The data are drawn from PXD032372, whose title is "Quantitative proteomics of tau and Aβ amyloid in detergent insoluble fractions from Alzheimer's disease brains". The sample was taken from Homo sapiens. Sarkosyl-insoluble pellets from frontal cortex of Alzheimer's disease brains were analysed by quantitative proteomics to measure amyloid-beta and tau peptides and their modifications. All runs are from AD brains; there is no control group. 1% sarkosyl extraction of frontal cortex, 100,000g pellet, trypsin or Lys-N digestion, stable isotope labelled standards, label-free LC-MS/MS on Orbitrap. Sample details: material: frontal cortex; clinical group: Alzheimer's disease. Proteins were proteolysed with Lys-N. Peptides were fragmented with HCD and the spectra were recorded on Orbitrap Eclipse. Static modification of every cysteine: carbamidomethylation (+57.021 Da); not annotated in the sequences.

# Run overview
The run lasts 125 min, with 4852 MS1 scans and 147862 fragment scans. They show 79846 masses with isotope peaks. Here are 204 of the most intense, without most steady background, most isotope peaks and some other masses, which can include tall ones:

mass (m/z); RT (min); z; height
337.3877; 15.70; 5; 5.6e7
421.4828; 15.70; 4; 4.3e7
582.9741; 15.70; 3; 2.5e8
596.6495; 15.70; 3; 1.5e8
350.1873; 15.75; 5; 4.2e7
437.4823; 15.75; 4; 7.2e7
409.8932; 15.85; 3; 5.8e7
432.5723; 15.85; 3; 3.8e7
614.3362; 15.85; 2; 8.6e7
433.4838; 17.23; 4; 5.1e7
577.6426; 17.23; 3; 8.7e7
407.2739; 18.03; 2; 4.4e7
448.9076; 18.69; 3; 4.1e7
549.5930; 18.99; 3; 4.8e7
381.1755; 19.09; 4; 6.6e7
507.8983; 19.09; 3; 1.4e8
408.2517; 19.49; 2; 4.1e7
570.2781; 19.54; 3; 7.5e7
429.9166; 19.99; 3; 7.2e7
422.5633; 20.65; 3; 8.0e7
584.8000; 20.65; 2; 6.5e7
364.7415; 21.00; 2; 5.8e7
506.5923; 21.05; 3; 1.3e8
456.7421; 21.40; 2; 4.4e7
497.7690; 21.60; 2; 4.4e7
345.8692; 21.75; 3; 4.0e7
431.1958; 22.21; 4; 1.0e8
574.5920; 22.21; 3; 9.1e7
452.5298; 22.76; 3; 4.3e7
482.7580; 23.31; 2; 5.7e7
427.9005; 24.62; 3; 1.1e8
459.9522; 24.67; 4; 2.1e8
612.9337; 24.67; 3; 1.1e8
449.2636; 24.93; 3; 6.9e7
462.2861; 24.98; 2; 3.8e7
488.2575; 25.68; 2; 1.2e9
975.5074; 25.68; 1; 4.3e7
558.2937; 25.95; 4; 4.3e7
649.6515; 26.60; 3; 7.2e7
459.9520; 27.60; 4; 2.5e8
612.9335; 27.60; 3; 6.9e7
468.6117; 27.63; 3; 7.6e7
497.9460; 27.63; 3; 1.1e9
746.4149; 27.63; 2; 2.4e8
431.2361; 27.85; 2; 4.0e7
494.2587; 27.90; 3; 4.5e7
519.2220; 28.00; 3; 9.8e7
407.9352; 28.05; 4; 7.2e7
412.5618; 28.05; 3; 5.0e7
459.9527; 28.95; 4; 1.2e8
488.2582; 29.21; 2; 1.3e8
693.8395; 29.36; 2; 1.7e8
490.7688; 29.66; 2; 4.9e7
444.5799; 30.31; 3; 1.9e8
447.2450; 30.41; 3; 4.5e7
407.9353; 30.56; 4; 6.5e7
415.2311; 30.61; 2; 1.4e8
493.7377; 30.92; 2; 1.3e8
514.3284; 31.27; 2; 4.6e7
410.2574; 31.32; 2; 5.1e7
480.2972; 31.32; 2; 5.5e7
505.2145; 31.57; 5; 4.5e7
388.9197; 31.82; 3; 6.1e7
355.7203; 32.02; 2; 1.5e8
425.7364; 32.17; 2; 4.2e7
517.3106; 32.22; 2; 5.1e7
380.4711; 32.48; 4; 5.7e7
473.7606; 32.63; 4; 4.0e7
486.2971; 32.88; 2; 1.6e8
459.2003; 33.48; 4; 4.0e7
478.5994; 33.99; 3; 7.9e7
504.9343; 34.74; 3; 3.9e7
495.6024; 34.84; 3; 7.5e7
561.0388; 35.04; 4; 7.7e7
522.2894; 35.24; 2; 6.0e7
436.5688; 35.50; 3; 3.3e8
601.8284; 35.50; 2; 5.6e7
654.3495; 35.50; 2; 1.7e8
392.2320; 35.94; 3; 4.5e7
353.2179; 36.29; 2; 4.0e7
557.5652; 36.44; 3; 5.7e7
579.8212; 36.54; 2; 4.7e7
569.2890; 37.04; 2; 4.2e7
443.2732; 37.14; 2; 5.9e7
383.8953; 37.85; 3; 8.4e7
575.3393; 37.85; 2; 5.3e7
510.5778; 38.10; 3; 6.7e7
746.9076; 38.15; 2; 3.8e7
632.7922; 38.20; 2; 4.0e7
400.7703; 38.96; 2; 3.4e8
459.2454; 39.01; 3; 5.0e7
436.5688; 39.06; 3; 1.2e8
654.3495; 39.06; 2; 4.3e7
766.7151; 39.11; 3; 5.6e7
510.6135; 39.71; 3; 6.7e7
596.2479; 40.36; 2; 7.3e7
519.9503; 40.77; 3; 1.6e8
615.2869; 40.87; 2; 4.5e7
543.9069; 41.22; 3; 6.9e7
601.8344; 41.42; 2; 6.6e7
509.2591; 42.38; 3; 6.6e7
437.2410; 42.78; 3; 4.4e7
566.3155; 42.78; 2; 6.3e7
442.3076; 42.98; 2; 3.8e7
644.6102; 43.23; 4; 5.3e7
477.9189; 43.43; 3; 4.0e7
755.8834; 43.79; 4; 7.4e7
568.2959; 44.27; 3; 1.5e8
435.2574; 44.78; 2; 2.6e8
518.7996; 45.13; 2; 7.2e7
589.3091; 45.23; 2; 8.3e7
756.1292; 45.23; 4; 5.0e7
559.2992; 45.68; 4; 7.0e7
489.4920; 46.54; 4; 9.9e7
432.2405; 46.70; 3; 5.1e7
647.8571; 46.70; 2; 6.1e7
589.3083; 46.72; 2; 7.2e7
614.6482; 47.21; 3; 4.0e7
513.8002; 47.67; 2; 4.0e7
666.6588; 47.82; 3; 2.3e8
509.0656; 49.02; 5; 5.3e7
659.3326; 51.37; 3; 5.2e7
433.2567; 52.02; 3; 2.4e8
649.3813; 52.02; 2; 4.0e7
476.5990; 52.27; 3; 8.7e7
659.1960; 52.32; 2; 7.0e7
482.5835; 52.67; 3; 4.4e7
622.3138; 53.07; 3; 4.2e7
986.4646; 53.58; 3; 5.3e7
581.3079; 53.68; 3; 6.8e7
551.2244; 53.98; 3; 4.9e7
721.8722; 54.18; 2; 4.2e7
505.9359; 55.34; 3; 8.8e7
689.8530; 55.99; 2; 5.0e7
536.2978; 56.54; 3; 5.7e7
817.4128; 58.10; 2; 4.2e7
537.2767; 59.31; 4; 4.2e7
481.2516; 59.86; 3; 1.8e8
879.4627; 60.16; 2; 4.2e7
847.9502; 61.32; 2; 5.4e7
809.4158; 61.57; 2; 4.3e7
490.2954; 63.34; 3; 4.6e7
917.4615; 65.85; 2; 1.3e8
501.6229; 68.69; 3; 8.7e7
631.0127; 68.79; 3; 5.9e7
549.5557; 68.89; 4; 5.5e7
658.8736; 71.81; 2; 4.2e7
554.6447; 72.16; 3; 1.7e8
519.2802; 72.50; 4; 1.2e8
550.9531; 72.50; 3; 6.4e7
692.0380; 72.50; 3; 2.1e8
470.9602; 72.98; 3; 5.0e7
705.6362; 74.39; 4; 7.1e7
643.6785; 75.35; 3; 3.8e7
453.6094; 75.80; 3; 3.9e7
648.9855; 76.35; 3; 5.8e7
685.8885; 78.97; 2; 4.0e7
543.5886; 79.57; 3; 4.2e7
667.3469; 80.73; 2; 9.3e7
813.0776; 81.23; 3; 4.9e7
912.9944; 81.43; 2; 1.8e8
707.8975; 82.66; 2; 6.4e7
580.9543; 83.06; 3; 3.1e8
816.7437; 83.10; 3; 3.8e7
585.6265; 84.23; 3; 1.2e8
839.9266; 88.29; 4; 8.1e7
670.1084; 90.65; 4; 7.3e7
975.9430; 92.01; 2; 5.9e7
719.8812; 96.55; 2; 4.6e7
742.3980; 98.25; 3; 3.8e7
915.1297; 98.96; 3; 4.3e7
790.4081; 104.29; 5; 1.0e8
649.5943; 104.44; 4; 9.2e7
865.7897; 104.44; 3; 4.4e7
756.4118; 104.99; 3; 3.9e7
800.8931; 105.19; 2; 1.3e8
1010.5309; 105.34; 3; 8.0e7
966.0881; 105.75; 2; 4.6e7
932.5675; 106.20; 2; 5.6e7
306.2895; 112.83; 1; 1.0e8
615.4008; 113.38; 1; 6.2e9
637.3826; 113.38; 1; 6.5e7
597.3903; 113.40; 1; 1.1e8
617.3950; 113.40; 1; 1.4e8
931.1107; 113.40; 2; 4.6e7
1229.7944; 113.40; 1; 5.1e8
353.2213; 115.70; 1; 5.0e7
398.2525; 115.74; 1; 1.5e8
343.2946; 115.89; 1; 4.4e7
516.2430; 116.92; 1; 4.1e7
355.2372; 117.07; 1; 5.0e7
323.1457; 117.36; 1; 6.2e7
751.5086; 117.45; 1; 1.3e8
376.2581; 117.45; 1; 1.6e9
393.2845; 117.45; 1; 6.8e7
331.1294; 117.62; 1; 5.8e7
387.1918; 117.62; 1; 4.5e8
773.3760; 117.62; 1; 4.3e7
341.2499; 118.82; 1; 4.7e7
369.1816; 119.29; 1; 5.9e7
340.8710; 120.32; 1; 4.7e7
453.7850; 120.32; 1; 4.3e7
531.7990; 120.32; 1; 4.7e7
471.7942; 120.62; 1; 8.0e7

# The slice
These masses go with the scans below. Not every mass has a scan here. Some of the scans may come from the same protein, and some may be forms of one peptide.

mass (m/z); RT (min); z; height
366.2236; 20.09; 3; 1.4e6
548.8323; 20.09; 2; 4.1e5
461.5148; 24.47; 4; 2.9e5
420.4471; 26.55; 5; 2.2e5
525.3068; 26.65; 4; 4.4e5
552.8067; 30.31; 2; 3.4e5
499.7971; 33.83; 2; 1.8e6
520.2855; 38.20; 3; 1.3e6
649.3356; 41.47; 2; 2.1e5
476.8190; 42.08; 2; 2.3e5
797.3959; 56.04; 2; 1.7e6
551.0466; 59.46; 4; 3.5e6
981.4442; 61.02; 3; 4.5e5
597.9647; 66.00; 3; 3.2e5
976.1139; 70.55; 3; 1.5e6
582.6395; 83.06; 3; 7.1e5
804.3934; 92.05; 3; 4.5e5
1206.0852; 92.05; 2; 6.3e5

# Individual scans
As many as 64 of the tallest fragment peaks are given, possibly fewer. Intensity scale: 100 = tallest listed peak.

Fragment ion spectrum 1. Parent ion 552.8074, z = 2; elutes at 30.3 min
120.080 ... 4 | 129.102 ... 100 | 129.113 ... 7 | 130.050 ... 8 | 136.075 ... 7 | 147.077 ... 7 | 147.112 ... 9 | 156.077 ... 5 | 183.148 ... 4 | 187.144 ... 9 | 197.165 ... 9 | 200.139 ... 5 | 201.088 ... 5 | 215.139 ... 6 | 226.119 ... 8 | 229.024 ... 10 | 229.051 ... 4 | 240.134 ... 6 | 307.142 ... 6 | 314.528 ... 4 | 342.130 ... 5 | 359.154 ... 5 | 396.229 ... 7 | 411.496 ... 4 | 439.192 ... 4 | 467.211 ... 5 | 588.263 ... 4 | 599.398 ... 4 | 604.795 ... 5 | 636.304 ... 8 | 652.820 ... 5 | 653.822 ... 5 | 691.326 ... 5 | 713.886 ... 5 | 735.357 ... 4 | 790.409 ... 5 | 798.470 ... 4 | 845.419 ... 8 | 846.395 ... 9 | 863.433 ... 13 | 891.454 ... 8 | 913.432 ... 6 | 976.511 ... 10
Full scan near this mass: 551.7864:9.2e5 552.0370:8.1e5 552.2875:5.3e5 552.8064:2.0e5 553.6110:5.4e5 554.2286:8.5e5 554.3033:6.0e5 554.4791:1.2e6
Labelled peaks: 129.102 y1-18 | 147.112 y1 | 307.142 y2 | 636.304 y5 | 735.357 y6 | 798.470 b7 | 845.419 y7-18 | 846.395 y7-17 | 863.433 y7 | 976.511 y8
Peptide matches:
* KIQVSELCK (confident, 99%)

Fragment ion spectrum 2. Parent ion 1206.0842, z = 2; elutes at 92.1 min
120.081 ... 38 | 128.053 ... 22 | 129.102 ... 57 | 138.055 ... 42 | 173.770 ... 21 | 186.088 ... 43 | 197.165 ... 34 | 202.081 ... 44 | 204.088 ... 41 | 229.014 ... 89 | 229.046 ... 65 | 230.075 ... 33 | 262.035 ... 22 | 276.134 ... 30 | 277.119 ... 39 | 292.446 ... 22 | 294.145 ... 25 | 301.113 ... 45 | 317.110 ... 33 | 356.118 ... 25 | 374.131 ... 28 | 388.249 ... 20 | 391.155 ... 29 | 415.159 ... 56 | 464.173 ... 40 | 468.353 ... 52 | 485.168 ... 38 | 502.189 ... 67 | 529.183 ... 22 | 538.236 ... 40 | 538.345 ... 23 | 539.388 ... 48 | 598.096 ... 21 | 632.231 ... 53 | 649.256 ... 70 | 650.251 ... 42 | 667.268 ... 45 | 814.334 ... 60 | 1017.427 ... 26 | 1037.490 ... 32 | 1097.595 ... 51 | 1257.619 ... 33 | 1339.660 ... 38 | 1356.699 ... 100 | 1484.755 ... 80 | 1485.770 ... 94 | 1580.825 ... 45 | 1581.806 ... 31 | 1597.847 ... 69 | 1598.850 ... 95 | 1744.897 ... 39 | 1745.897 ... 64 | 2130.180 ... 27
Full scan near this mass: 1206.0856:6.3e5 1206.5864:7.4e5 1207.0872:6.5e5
Labelled peaks: 120.081 imm(F) | 276.134 y2-18 | 277.119 y2-17 | 294.145 y2 | 301.113 DGQ internal | 317.110 DSN internal | 374.131 SNDG internal | 415.159 NDGQ internal | 464.173 FSND internal | 468.353 b4 | 539.388 b5 | 649.256 y6-18 | 650.251 y6-17 | 667.268 y6 | 814.334 y7 | 1097.595 b10 | 1257.619 b11 | 1339.660 b12-17 | 1356.699 b12 | 1484.755 b13 | 1485.770 b13 iso1 | 1580.825 b14-17 | 1597.847 b14 | 1598.850 b14 iso1 | 1744.897 b15 | 1745.897 b15 iso1
Peptide matches:
* KILIADSNNQCVQIFSNDGQF (probable, 90%)

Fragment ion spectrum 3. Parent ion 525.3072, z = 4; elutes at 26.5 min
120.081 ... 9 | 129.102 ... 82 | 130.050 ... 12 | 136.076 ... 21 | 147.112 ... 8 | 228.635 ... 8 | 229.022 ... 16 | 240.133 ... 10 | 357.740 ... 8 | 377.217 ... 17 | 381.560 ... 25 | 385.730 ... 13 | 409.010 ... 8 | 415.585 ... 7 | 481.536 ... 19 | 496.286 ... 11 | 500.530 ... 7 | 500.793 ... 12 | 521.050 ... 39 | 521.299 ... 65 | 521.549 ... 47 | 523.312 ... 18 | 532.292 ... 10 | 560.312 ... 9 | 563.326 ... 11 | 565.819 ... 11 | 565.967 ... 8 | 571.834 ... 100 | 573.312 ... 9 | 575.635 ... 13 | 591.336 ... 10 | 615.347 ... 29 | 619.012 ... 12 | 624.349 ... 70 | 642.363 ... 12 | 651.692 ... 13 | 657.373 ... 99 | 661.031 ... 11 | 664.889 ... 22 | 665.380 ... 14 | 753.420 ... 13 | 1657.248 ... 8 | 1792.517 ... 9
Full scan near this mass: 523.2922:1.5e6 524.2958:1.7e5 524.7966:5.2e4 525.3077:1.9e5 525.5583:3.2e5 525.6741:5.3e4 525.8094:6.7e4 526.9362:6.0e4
Labelled peaks: 357.740 y6^2+ | 377.217 b7-17^2+ | 381.560 y10^3+ | 385.730 b7^2+ | 521.050 precursor-17^4+ | 521.299 precursor-17^4+ iso1 | 521.549 precursor-17^4+ iso2 | 523.312 y9^2+ | 563.326 y10-17^2+ | 571.834 y10^2+ | 615.347 y11^2+ | 624.349 y17^3+ | 657.373 y18^3+ | 664.889 y12^2+ | 753.420 b7-17
Peptide matches:
* KVIRSADVSPTTEGVKRRV (probable, 90%)

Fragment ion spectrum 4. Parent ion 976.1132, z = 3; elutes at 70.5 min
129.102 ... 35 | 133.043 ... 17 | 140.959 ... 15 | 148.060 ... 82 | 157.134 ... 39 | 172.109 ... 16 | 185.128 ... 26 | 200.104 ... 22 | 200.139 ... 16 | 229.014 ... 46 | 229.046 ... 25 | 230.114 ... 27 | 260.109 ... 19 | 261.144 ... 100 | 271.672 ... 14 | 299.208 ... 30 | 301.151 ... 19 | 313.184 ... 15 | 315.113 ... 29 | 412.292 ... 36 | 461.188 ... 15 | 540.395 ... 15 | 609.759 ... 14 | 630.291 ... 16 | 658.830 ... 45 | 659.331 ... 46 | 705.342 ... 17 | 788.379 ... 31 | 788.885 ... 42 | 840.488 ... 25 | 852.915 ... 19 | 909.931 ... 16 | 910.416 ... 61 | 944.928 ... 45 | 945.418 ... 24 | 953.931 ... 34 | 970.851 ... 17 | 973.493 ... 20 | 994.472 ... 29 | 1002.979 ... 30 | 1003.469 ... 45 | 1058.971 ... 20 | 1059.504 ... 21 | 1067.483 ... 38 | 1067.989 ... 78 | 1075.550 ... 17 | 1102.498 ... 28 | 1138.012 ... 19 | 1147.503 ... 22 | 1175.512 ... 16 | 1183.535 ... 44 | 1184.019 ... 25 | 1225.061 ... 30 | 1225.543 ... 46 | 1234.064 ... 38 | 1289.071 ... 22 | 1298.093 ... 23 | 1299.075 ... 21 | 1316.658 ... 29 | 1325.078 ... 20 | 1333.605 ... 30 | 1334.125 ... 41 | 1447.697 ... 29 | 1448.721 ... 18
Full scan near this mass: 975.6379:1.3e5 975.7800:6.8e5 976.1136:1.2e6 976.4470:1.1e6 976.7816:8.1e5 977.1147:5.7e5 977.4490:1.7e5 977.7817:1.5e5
Labelled peaks: 133.043 imm(C(cam)) | 148.060 y1 | 157.134 AL-28 internal | 172.109 QA-28 internal | 185.128 AL internal | 200.104 QA internal | 200.139 b2 | 230.114 TQ internal | 260.109 MQ internal | 261.144 y2 | 299.208 b3 | 301.151 ATQ internal | 412.292 b4 | 540.395 b5 | 658.830 b12^2+ | 659.331 b12^2+ iso1 | 788.379 b14^2+ | 788.885 b14^2+ iso1 | 840.488 b8 | 852.915 b15^2+ | 910.416 b16^2+ | 944.928 b17-18^2+ | 945.418 b17-17^2+ | 953.931 b17^2+ | 994.472 b18-18^2+ | 1003.469 b18^2+ | 1058.971 b19-18^2+ | 1067.989 b19^2+ | 1183.535 b21^2+ | 1225.061 b22-18^2+ | 1225.543 b22-17^2+ | 1234.064 b22^2+ | 1289.071 b23-18^2+ | 1298.093 b23^2+ | 1316.658 b12 | 1325.078 b24-17^2+ | 1333.605 b24^2+ | 1447.697 b13
Peptide matches:
* KAVIKNADMSEEMQQ[Deamidated]DSVECATQALE (possible, 60%)
* KAVIKNADMSEEMQ[Deamidated]QDSVECATQALE (unlikely, 25%)

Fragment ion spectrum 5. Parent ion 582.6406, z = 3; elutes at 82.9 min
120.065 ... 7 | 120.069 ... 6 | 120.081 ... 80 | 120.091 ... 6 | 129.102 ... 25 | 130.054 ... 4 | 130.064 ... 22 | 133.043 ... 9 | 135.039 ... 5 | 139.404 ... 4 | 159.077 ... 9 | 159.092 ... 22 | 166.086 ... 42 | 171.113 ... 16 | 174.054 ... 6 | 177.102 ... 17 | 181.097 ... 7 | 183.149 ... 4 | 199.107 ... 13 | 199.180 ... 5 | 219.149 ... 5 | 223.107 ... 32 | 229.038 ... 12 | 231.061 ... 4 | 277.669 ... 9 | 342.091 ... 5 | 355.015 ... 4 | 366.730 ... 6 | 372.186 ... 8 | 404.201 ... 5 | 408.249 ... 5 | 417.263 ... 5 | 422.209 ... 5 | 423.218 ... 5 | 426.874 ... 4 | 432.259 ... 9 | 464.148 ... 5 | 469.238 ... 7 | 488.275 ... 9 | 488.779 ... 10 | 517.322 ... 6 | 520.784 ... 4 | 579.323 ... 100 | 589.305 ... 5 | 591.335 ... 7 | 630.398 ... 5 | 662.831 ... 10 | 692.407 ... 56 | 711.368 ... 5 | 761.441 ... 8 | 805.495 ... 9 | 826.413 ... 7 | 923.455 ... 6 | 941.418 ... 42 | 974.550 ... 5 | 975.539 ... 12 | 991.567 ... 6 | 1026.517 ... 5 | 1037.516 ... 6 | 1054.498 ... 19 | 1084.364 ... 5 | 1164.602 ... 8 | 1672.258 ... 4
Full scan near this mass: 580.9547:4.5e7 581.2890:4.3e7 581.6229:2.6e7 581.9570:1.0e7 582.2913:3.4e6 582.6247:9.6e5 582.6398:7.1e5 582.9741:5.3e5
Labelled peaks: 120.065 y1 | 120.081 imm(F) | 159.077 y2-18 | 231.061 DD internal | 372.186 b3 | 417.263 IFR internal | 432.259 y4 | 469.238 b4 | 579.323 y5 | 692.407 y6 | 711.368 b6 | 805.495 y7 | 941.418 b8 | 1054.498 b9 | 1164.602 y10
Peptide matches:
* KENPIEDDLIFRVGT (confident, 99%)

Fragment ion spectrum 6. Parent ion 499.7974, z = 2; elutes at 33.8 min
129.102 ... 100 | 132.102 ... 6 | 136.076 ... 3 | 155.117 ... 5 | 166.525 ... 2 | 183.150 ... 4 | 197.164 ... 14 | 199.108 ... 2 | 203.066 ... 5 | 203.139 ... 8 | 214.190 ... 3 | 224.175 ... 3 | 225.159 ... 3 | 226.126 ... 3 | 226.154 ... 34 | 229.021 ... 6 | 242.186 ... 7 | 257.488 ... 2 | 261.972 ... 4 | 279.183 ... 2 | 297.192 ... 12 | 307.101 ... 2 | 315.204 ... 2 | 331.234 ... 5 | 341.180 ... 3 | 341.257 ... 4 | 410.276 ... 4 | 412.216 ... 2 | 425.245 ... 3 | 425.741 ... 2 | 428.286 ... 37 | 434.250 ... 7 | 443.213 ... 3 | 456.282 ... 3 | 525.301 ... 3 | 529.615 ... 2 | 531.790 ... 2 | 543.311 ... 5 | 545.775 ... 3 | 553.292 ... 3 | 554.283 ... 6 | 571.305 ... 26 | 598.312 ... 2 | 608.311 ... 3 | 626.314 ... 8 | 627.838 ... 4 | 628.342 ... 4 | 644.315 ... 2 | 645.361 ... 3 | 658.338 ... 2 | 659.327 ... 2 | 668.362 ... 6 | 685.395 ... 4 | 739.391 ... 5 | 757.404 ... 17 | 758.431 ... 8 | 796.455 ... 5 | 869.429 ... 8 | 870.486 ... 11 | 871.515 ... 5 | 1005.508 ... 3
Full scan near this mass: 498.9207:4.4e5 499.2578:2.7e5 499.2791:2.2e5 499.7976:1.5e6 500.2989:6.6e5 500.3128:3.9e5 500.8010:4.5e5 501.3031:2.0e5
Labelled peaks: 132.102 y1 | 203.139 y2 | 214.190 a2 | 224.175 b2-18 | 225.159 b2-17 | 242.186 b2 | 297.192 PKA internal | 331.234 y3 | 341.180 DPK internal | 341.257 b3 | 410.276 y4-18 | 412.216 DPKA internal | 425.245 b8-18^2+ | 425.741 b8-17^2+ | 428.286 y4 | 434.250 b8^2+ | 443.213 IVDD internal | 456.282 b4 | 525.301 y5-18 | 543.311 y5 | 553.292 b5-18 | 554.283 b5-17 | 571.305 b5 | 658.338 y6 | 668.362 b6 | 739.391 y7-18 | 757.404 y7 | 796.455 b7 | 870.486 y8
Peptide matches:
* KIVDDPKAL (confident, 99%)

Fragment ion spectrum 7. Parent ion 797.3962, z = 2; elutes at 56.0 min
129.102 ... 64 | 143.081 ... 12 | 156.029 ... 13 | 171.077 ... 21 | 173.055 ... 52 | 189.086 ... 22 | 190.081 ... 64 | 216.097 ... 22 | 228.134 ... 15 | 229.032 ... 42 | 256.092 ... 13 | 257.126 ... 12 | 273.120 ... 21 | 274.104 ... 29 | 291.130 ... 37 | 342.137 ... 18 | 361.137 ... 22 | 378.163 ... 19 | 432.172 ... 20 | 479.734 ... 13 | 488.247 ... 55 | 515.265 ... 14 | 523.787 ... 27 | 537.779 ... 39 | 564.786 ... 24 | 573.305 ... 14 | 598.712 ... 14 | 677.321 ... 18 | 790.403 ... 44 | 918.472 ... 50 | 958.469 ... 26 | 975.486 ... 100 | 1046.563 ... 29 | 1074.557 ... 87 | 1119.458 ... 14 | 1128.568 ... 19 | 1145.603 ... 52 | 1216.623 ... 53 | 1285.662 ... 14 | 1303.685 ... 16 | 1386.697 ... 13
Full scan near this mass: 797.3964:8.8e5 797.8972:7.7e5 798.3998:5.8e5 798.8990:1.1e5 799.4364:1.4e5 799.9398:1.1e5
Labelled peaks: 143.081 AA internal | 171.077 ST-18 internal | 173.055 y2-17 | 189.086 ST internal | 190.081 y2 | 216.097 TN internal | 228.134 NL internal | 273.120 y3-18 | 274.104 y3-17 | 291.130 y3 | 361.137 y4-17 | 378.163 y4 | 432.172 y5-17 | 479.734 b9-17^2+ | 488.247 b9^2+ | 537.779 b10^2+ | 564.786 b11-17^2+ | 573.305 b11^2+ | 677.321 b6 | 790.403 b7 | 918.472 b8 | 958.469 b9-17 | 975.486 b9 | 1046.563 a10 | 1074.557 b10 | 1128.568 b11-17 | 1145.603 b11 | 1216.623 b12 | 1285.662 b13-18 | 1303.685 b13 | 1386.697 b14-18
Peptide matches:
* KGEFTNLQGVAASTNG (confident, 99%)

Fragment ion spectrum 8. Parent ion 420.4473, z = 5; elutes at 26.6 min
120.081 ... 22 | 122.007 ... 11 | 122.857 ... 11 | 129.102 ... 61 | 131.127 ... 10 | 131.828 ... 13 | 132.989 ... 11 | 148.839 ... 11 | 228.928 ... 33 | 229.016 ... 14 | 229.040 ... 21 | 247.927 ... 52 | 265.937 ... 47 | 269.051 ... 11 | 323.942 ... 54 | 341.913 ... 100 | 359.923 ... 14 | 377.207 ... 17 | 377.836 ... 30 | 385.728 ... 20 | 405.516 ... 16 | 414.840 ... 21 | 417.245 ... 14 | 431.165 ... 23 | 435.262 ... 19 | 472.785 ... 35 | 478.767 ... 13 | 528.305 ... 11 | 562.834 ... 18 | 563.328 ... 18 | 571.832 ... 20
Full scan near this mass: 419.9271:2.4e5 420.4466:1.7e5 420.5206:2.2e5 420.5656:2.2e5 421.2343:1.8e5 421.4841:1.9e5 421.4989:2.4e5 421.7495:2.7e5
Labelled peaks: 385.728 b7^2+ | 435.262 b8^2+ | 472.785 y8^2+ | 562.834 y10-18^2+ | 563.328 y10-17^2+ | 571.832 y10^2+
Peptide matches:
* KVIRSADVSPTTEGVKRRV (possible, 60%)
* something else (possible, 40%)

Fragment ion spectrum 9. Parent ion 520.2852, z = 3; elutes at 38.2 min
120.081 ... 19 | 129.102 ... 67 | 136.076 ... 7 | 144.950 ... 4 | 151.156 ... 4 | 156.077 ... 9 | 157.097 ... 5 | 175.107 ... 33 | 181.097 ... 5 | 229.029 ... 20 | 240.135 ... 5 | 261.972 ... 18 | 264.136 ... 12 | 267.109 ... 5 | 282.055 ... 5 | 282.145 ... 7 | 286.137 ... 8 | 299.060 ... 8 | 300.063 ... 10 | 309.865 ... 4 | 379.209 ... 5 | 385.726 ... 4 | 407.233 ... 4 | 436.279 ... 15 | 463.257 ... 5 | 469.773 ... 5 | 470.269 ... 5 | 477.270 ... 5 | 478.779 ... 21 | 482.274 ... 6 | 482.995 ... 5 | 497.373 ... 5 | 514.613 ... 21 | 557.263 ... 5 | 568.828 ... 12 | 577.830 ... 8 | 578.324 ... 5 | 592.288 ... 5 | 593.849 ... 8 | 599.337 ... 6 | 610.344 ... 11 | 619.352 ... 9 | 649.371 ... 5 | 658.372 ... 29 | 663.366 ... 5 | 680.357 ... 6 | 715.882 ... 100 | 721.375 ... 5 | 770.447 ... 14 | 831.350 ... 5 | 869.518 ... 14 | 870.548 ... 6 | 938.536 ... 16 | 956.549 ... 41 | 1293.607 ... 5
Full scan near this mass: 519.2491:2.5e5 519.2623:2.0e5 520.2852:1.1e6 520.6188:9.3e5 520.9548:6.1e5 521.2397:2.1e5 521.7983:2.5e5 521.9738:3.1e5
Labelled peaks: 157.097 y2-18 | 175.107 y2 | 286.137 y3-18 | 385.726 b7^2+ | 469.773 b9-18^2+ | 470.269 b9-17^2+ | 478.779 b9^2+ | 514.613 precursor-17^3+ | 568.828 b11-18^2+ | 577.830 b11^2+ | 619.352 b12-18^2+ | 715.882 y14^2+ | 721.375 b14^2+ | 770.447 b7 | 869.518 b8 | 938.536 b9-18 | 956.549 b9
Peptide matches:
* KVIRSADVSPTTEGV (confident, 99%)

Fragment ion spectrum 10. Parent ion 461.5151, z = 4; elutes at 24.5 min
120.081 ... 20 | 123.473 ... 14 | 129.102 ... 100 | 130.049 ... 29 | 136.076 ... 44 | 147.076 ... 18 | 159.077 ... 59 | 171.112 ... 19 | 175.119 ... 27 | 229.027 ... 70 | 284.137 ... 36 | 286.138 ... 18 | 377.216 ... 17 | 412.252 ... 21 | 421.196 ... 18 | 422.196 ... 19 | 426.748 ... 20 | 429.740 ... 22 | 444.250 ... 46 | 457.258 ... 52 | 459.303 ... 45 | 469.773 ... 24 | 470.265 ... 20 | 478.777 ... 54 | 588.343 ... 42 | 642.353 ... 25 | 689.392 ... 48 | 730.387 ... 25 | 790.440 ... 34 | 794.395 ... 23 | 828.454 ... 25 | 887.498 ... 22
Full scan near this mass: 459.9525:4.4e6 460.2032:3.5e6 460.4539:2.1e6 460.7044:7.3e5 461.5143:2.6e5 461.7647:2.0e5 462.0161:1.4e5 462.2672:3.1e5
Labelled peaks: 159.077 SA internal | 175.119 y1 | 286.138 ADV internal | 377.216 b7-17^2+ | 426.748 b8-17^2+ | 444.250 y8^2+ | 457.258 precursor-17^4+ | 459.303 y4 | 469.773 b9-18^2+ | 470.265 b9-17^2+ | 478.777 b9^2+ | 588.343 y5 | 689.392 y6 | 790.440 y7 | 887.498 y8
Peptide matches:
* KVIRSADVSPTTEGVKR (probable, 90%)

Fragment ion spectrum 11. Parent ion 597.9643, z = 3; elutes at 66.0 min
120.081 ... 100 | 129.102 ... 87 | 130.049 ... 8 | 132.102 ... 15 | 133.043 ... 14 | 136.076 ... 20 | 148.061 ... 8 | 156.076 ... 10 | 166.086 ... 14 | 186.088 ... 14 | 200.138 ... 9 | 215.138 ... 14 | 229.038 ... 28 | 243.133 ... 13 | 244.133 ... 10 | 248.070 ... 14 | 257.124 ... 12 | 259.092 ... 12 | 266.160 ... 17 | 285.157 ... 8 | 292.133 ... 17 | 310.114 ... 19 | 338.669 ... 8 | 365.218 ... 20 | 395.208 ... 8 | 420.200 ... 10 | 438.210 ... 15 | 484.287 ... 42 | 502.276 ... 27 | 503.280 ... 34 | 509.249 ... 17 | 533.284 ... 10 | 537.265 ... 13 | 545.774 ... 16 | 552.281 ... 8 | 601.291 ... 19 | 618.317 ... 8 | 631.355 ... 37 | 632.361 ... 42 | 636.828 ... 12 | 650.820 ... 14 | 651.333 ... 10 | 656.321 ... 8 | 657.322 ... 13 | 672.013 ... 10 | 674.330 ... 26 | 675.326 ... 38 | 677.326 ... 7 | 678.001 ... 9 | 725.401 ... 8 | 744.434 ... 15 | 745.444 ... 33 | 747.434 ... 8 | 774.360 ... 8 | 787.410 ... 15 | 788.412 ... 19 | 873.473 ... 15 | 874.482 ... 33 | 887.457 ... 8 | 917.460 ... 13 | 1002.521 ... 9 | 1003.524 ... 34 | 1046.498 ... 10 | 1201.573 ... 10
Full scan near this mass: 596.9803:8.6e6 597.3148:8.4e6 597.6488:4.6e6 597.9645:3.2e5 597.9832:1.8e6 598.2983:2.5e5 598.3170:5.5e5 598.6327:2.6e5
Labelled peaks: 132.102 y1 | 133.043 imm(C(cam)) | 200.138 b2 | 292.133 y2 | 537.265 b10^2+ | 601.291 b11^2+ | 650.820 b12^2+ | 774.360 b7 | 887.457 b8 | 1201.573 b11
Peptide matches:
* KAKDDSELEGQVISCL (probable, 90%)

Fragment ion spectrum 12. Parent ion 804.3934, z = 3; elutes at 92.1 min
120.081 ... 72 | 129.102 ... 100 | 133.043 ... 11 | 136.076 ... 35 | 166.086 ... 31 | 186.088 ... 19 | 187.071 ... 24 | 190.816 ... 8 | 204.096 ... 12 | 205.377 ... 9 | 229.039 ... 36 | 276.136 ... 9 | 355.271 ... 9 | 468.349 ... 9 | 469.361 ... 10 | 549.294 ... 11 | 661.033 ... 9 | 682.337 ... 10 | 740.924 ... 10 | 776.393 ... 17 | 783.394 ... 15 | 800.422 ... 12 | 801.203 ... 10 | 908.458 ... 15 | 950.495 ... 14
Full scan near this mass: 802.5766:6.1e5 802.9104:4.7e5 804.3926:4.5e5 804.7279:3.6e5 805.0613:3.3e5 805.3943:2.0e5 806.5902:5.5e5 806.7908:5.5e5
Labelled peaks: 120.081 imm(F) | 133.043 imm(C(cam)) | 166.086 y1 | 276.136 y2-18 | 355.271 b3 | 468.349 b4 | 549.294 b10^2+
Peptide matches:
* KILIADSNNQCVQIFSNDGQF (possible, 60%)
* something else (possible, 40%)

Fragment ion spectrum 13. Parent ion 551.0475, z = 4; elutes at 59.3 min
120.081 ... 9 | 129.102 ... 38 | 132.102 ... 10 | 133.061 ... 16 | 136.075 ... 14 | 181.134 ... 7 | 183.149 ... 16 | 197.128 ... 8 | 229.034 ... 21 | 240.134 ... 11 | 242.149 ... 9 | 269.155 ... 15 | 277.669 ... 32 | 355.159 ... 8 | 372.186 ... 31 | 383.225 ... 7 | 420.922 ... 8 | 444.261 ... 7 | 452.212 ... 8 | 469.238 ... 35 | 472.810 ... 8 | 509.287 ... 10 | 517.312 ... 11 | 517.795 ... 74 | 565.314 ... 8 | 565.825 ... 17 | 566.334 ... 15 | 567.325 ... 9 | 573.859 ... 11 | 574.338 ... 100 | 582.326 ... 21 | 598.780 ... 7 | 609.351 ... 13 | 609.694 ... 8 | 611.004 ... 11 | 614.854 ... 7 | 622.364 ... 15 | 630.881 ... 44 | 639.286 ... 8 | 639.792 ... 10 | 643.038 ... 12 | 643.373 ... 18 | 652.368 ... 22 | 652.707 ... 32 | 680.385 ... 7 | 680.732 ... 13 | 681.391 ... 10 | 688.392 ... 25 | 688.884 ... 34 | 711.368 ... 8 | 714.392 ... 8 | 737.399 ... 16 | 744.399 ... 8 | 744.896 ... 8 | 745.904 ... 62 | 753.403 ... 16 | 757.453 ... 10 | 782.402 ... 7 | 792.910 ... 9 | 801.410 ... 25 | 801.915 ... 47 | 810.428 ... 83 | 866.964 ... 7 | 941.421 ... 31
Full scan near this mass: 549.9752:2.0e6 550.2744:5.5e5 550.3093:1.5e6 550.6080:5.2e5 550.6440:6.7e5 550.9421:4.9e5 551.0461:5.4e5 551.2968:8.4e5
Relative to scan 5, the neutral mass is about 455.26 Da heavier. Shared peaks include scan 5's b3, b4, b6 and b8.
Labelled peaks: 120.081 imm(F) | 133.061 y1 | 240.134 b2-18 | 355.159 b3-17 | 372.186 b3 | 383.225 y10^3+ | 420.922 y11^3+ | 444.261 y8^2+ | 452.212 b4-17 | 469.238 b4 | 509.287 y9-17^2+ | 517.795 y9^2+ | 565.825 y10-17^2+ | 574.338 y10^2+ | 582.326 b5 | 622.364 y11-17^2+ | 630.881 y11^2+ | 688.392 y12^2+ | 711.368 b6 | 714.392 y7-17 | 737.399 y13-17^2+ | 745.904 y13^2+ | 801.410 y14-18^2+ | 801.915 y14-17^2+ | 810.428 y14^2+ | 866.964 y15^2+ | 941.421 b8
Peptide matches:
* KENPIEDDLIFRVGTKGRN (confident, 99%)

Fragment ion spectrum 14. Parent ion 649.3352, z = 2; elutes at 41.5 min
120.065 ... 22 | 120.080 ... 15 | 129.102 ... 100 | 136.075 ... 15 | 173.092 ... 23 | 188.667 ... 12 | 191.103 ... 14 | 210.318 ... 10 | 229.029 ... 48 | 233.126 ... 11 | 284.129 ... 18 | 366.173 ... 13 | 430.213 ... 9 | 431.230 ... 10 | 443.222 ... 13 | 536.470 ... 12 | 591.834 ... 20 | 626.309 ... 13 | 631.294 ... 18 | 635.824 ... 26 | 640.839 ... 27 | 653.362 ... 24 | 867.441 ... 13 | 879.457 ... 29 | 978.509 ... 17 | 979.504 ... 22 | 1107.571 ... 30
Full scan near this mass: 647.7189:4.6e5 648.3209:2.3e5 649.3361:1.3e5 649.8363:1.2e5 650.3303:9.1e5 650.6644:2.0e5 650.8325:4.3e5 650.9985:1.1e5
Labelled peaks: 120.065 y1 | 173.092 y2-18 | 191.103 y2 | 431.230 b8-18^2+ | 653.362 b6 | 879.457 b8 | 1107.571 b10
Peptide matches:
* KPGLEQPEVEAT (probable, 90%)

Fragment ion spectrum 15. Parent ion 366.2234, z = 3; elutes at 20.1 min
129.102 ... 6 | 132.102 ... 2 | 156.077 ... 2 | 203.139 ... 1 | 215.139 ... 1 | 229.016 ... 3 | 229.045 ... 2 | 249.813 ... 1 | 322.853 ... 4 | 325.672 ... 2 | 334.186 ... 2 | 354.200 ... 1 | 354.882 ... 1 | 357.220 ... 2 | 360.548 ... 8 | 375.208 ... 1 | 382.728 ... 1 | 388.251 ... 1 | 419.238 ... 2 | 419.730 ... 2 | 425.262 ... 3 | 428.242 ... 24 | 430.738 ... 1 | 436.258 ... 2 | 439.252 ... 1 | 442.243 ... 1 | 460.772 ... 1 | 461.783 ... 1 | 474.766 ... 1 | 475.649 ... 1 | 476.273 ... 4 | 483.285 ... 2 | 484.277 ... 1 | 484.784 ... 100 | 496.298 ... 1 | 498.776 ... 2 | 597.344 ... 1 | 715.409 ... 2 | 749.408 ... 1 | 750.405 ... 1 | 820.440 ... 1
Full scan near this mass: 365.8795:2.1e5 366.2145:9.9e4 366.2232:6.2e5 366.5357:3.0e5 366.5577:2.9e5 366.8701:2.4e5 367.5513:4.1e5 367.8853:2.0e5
Labelled peaks: 132.102 y1 | 203.139 y2 | 360.548 precursor-17^3+ | 436.258 y7^2+ | 439.252 b7-17^2+ | 476.273 y8-17^2+ | 483.285 b8^2+ | 484.784 y8^2+ | 715.409 y6
Peptide matches:
* KPRQERVAI (probable, 95%)

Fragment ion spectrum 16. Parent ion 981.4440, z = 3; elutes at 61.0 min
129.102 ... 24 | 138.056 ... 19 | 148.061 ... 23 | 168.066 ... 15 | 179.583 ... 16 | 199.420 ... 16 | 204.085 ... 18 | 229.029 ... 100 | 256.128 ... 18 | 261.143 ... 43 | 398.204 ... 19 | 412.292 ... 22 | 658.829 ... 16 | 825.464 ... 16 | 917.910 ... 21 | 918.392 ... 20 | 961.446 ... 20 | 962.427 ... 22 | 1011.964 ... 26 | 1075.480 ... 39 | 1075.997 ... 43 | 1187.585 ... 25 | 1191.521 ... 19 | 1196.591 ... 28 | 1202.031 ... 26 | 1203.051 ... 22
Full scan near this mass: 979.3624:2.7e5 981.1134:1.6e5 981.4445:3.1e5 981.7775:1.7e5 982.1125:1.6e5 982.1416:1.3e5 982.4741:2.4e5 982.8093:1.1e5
Labelled peaks: 148.061 y1 | 261.143 y2 | 412.292 b4 | 658.829 b12^2+ | 917.910 b16^2+ | 961.446 b17^2+ | 1075.480 b19^2+ | 1187.585 b11
Peptide matches:
* KAVIKNADMSEEM[Oxidation]QQDSVECATQALE at M+1 (likely, 75%)
* KAVIKNADM[Oxidation]SEEMQQDSVECATQALE at M+1 (unlikely, 10%)

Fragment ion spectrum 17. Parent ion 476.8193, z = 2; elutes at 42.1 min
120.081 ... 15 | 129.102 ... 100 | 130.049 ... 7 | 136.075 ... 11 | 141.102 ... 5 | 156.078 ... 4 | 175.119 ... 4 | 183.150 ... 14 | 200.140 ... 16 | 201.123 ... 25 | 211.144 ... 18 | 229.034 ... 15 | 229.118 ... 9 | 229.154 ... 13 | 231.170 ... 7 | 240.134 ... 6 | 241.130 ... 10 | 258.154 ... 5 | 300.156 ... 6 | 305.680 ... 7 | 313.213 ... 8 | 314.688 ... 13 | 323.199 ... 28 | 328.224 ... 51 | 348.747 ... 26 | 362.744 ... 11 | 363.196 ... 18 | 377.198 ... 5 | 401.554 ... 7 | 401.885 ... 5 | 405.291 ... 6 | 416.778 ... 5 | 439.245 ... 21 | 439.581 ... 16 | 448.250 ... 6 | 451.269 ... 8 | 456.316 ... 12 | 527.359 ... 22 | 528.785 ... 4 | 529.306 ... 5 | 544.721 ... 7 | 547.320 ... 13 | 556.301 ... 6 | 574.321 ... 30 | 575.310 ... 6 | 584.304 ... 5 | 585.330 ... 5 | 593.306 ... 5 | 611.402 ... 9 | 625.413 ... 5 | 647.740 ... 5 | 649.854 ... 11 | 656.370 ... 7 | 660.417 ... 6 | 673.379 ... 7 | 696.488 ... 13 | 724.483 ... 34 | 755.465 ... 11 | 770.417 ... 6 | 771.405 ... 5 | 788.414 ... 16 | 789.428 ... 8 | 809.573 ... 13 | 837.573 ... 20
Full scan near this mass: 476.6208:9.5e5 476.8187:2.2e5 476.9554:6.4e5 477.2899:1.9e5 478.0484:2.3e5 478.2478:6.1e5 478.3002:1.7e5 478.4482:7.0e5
Labelled peaks: 211.144 y2-18 | 229.154 y2 | 362.744 b6^2+ | 611.402 b5 | 696.488 a6 | 724.483 b6 | 809.573 a7 | 837.573 b7
Peptide matches:
* KRVQVILP (probable, 85%)
* something else (unlikely, 15%)
Looks chimeric with: KKTSEVDLAKPLV (3+), giving 231.170 y2 | 328.224 y3 | 456.316 y4 | 527.359 y5 | 574.321 b5 | 755.465 y7 | 788.414 b7

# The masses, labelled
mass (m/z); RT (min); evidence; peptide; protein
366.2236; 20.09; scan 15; KPRQERVAI; STK39
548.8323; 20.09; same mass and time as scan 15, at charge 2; KPRQERVAI; STK39
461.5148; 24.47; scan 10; KVIRSADVSPTTEGVKR; TRIM2
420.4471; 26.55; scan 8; KVIRSADVSPTTEGVKRRV (uncertain); TRIM2, if the peptide is right
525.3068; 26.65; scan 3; KVIRSADVSPTTEGVKRRV; TRIM2
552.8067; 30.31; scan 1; KIQVSELCK; GLG1
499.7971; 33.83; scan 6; KIVDDPKAL; STK39
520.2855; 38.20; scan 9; KVIRSADVSPTTEGV; TRIM2
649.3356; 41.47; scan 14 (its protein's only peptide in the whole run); KPGLEQPEVEAT; MVK (rests on one peptide)
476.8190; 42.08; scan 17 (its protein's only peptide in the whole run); KRVQVILP; SERPINE2 (rests on one peptide)
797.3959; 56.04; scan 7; KGEFTNLQGVAASTNG; TRIM2
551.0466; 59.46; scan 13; KENPIEDDLIFRVGTKGRN; TRIM2
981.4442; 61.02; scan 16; KAVIKNADMSEEM[Oxidation]QQDSVECATQALE at M+1 (site uncertain); DYNLL1
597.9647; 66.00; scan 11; KAKDDSELEGQVISCL; GLG1
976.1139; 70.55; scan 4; KAVIKNADMSEEMQQ[Deamidated]DSVECATQALE (site uncertain); DYNLL1
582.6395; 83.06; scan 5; KENPIEDDLIFRVGT; TRIM2
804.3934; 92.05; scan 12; KILIADSNNQCVQIFSNDGQF (uncertain); TRIM2, if the peptide is right
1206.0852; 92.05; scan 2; KILIADSNNQCVQIFSNDGQF; TRIM2

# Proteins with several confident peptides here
- Scans 1 and 11: 2 peptides of Golgi apparatus protein 1 (GLG1, Q92896). These scans cover residues 284-292 and 956-971 of its 1179 residues.
- Scans 2, 3, 5, 7, 9, 10 and 13: 7 peptides of Tripartite motif-containing protein 2 (TRIM2, Q9C040). These scans cover residues 420-438 and 464-519 of its 744 residues. Scans 8 and 12 may belong here too.
- Scans 6 and 15: 2 peptides of STE20/SPS1-related proline-alanine-rich protein kinase (STK39, Q9UEW8). These scans cover residues 83-91 and 506-514 of its 545 residues.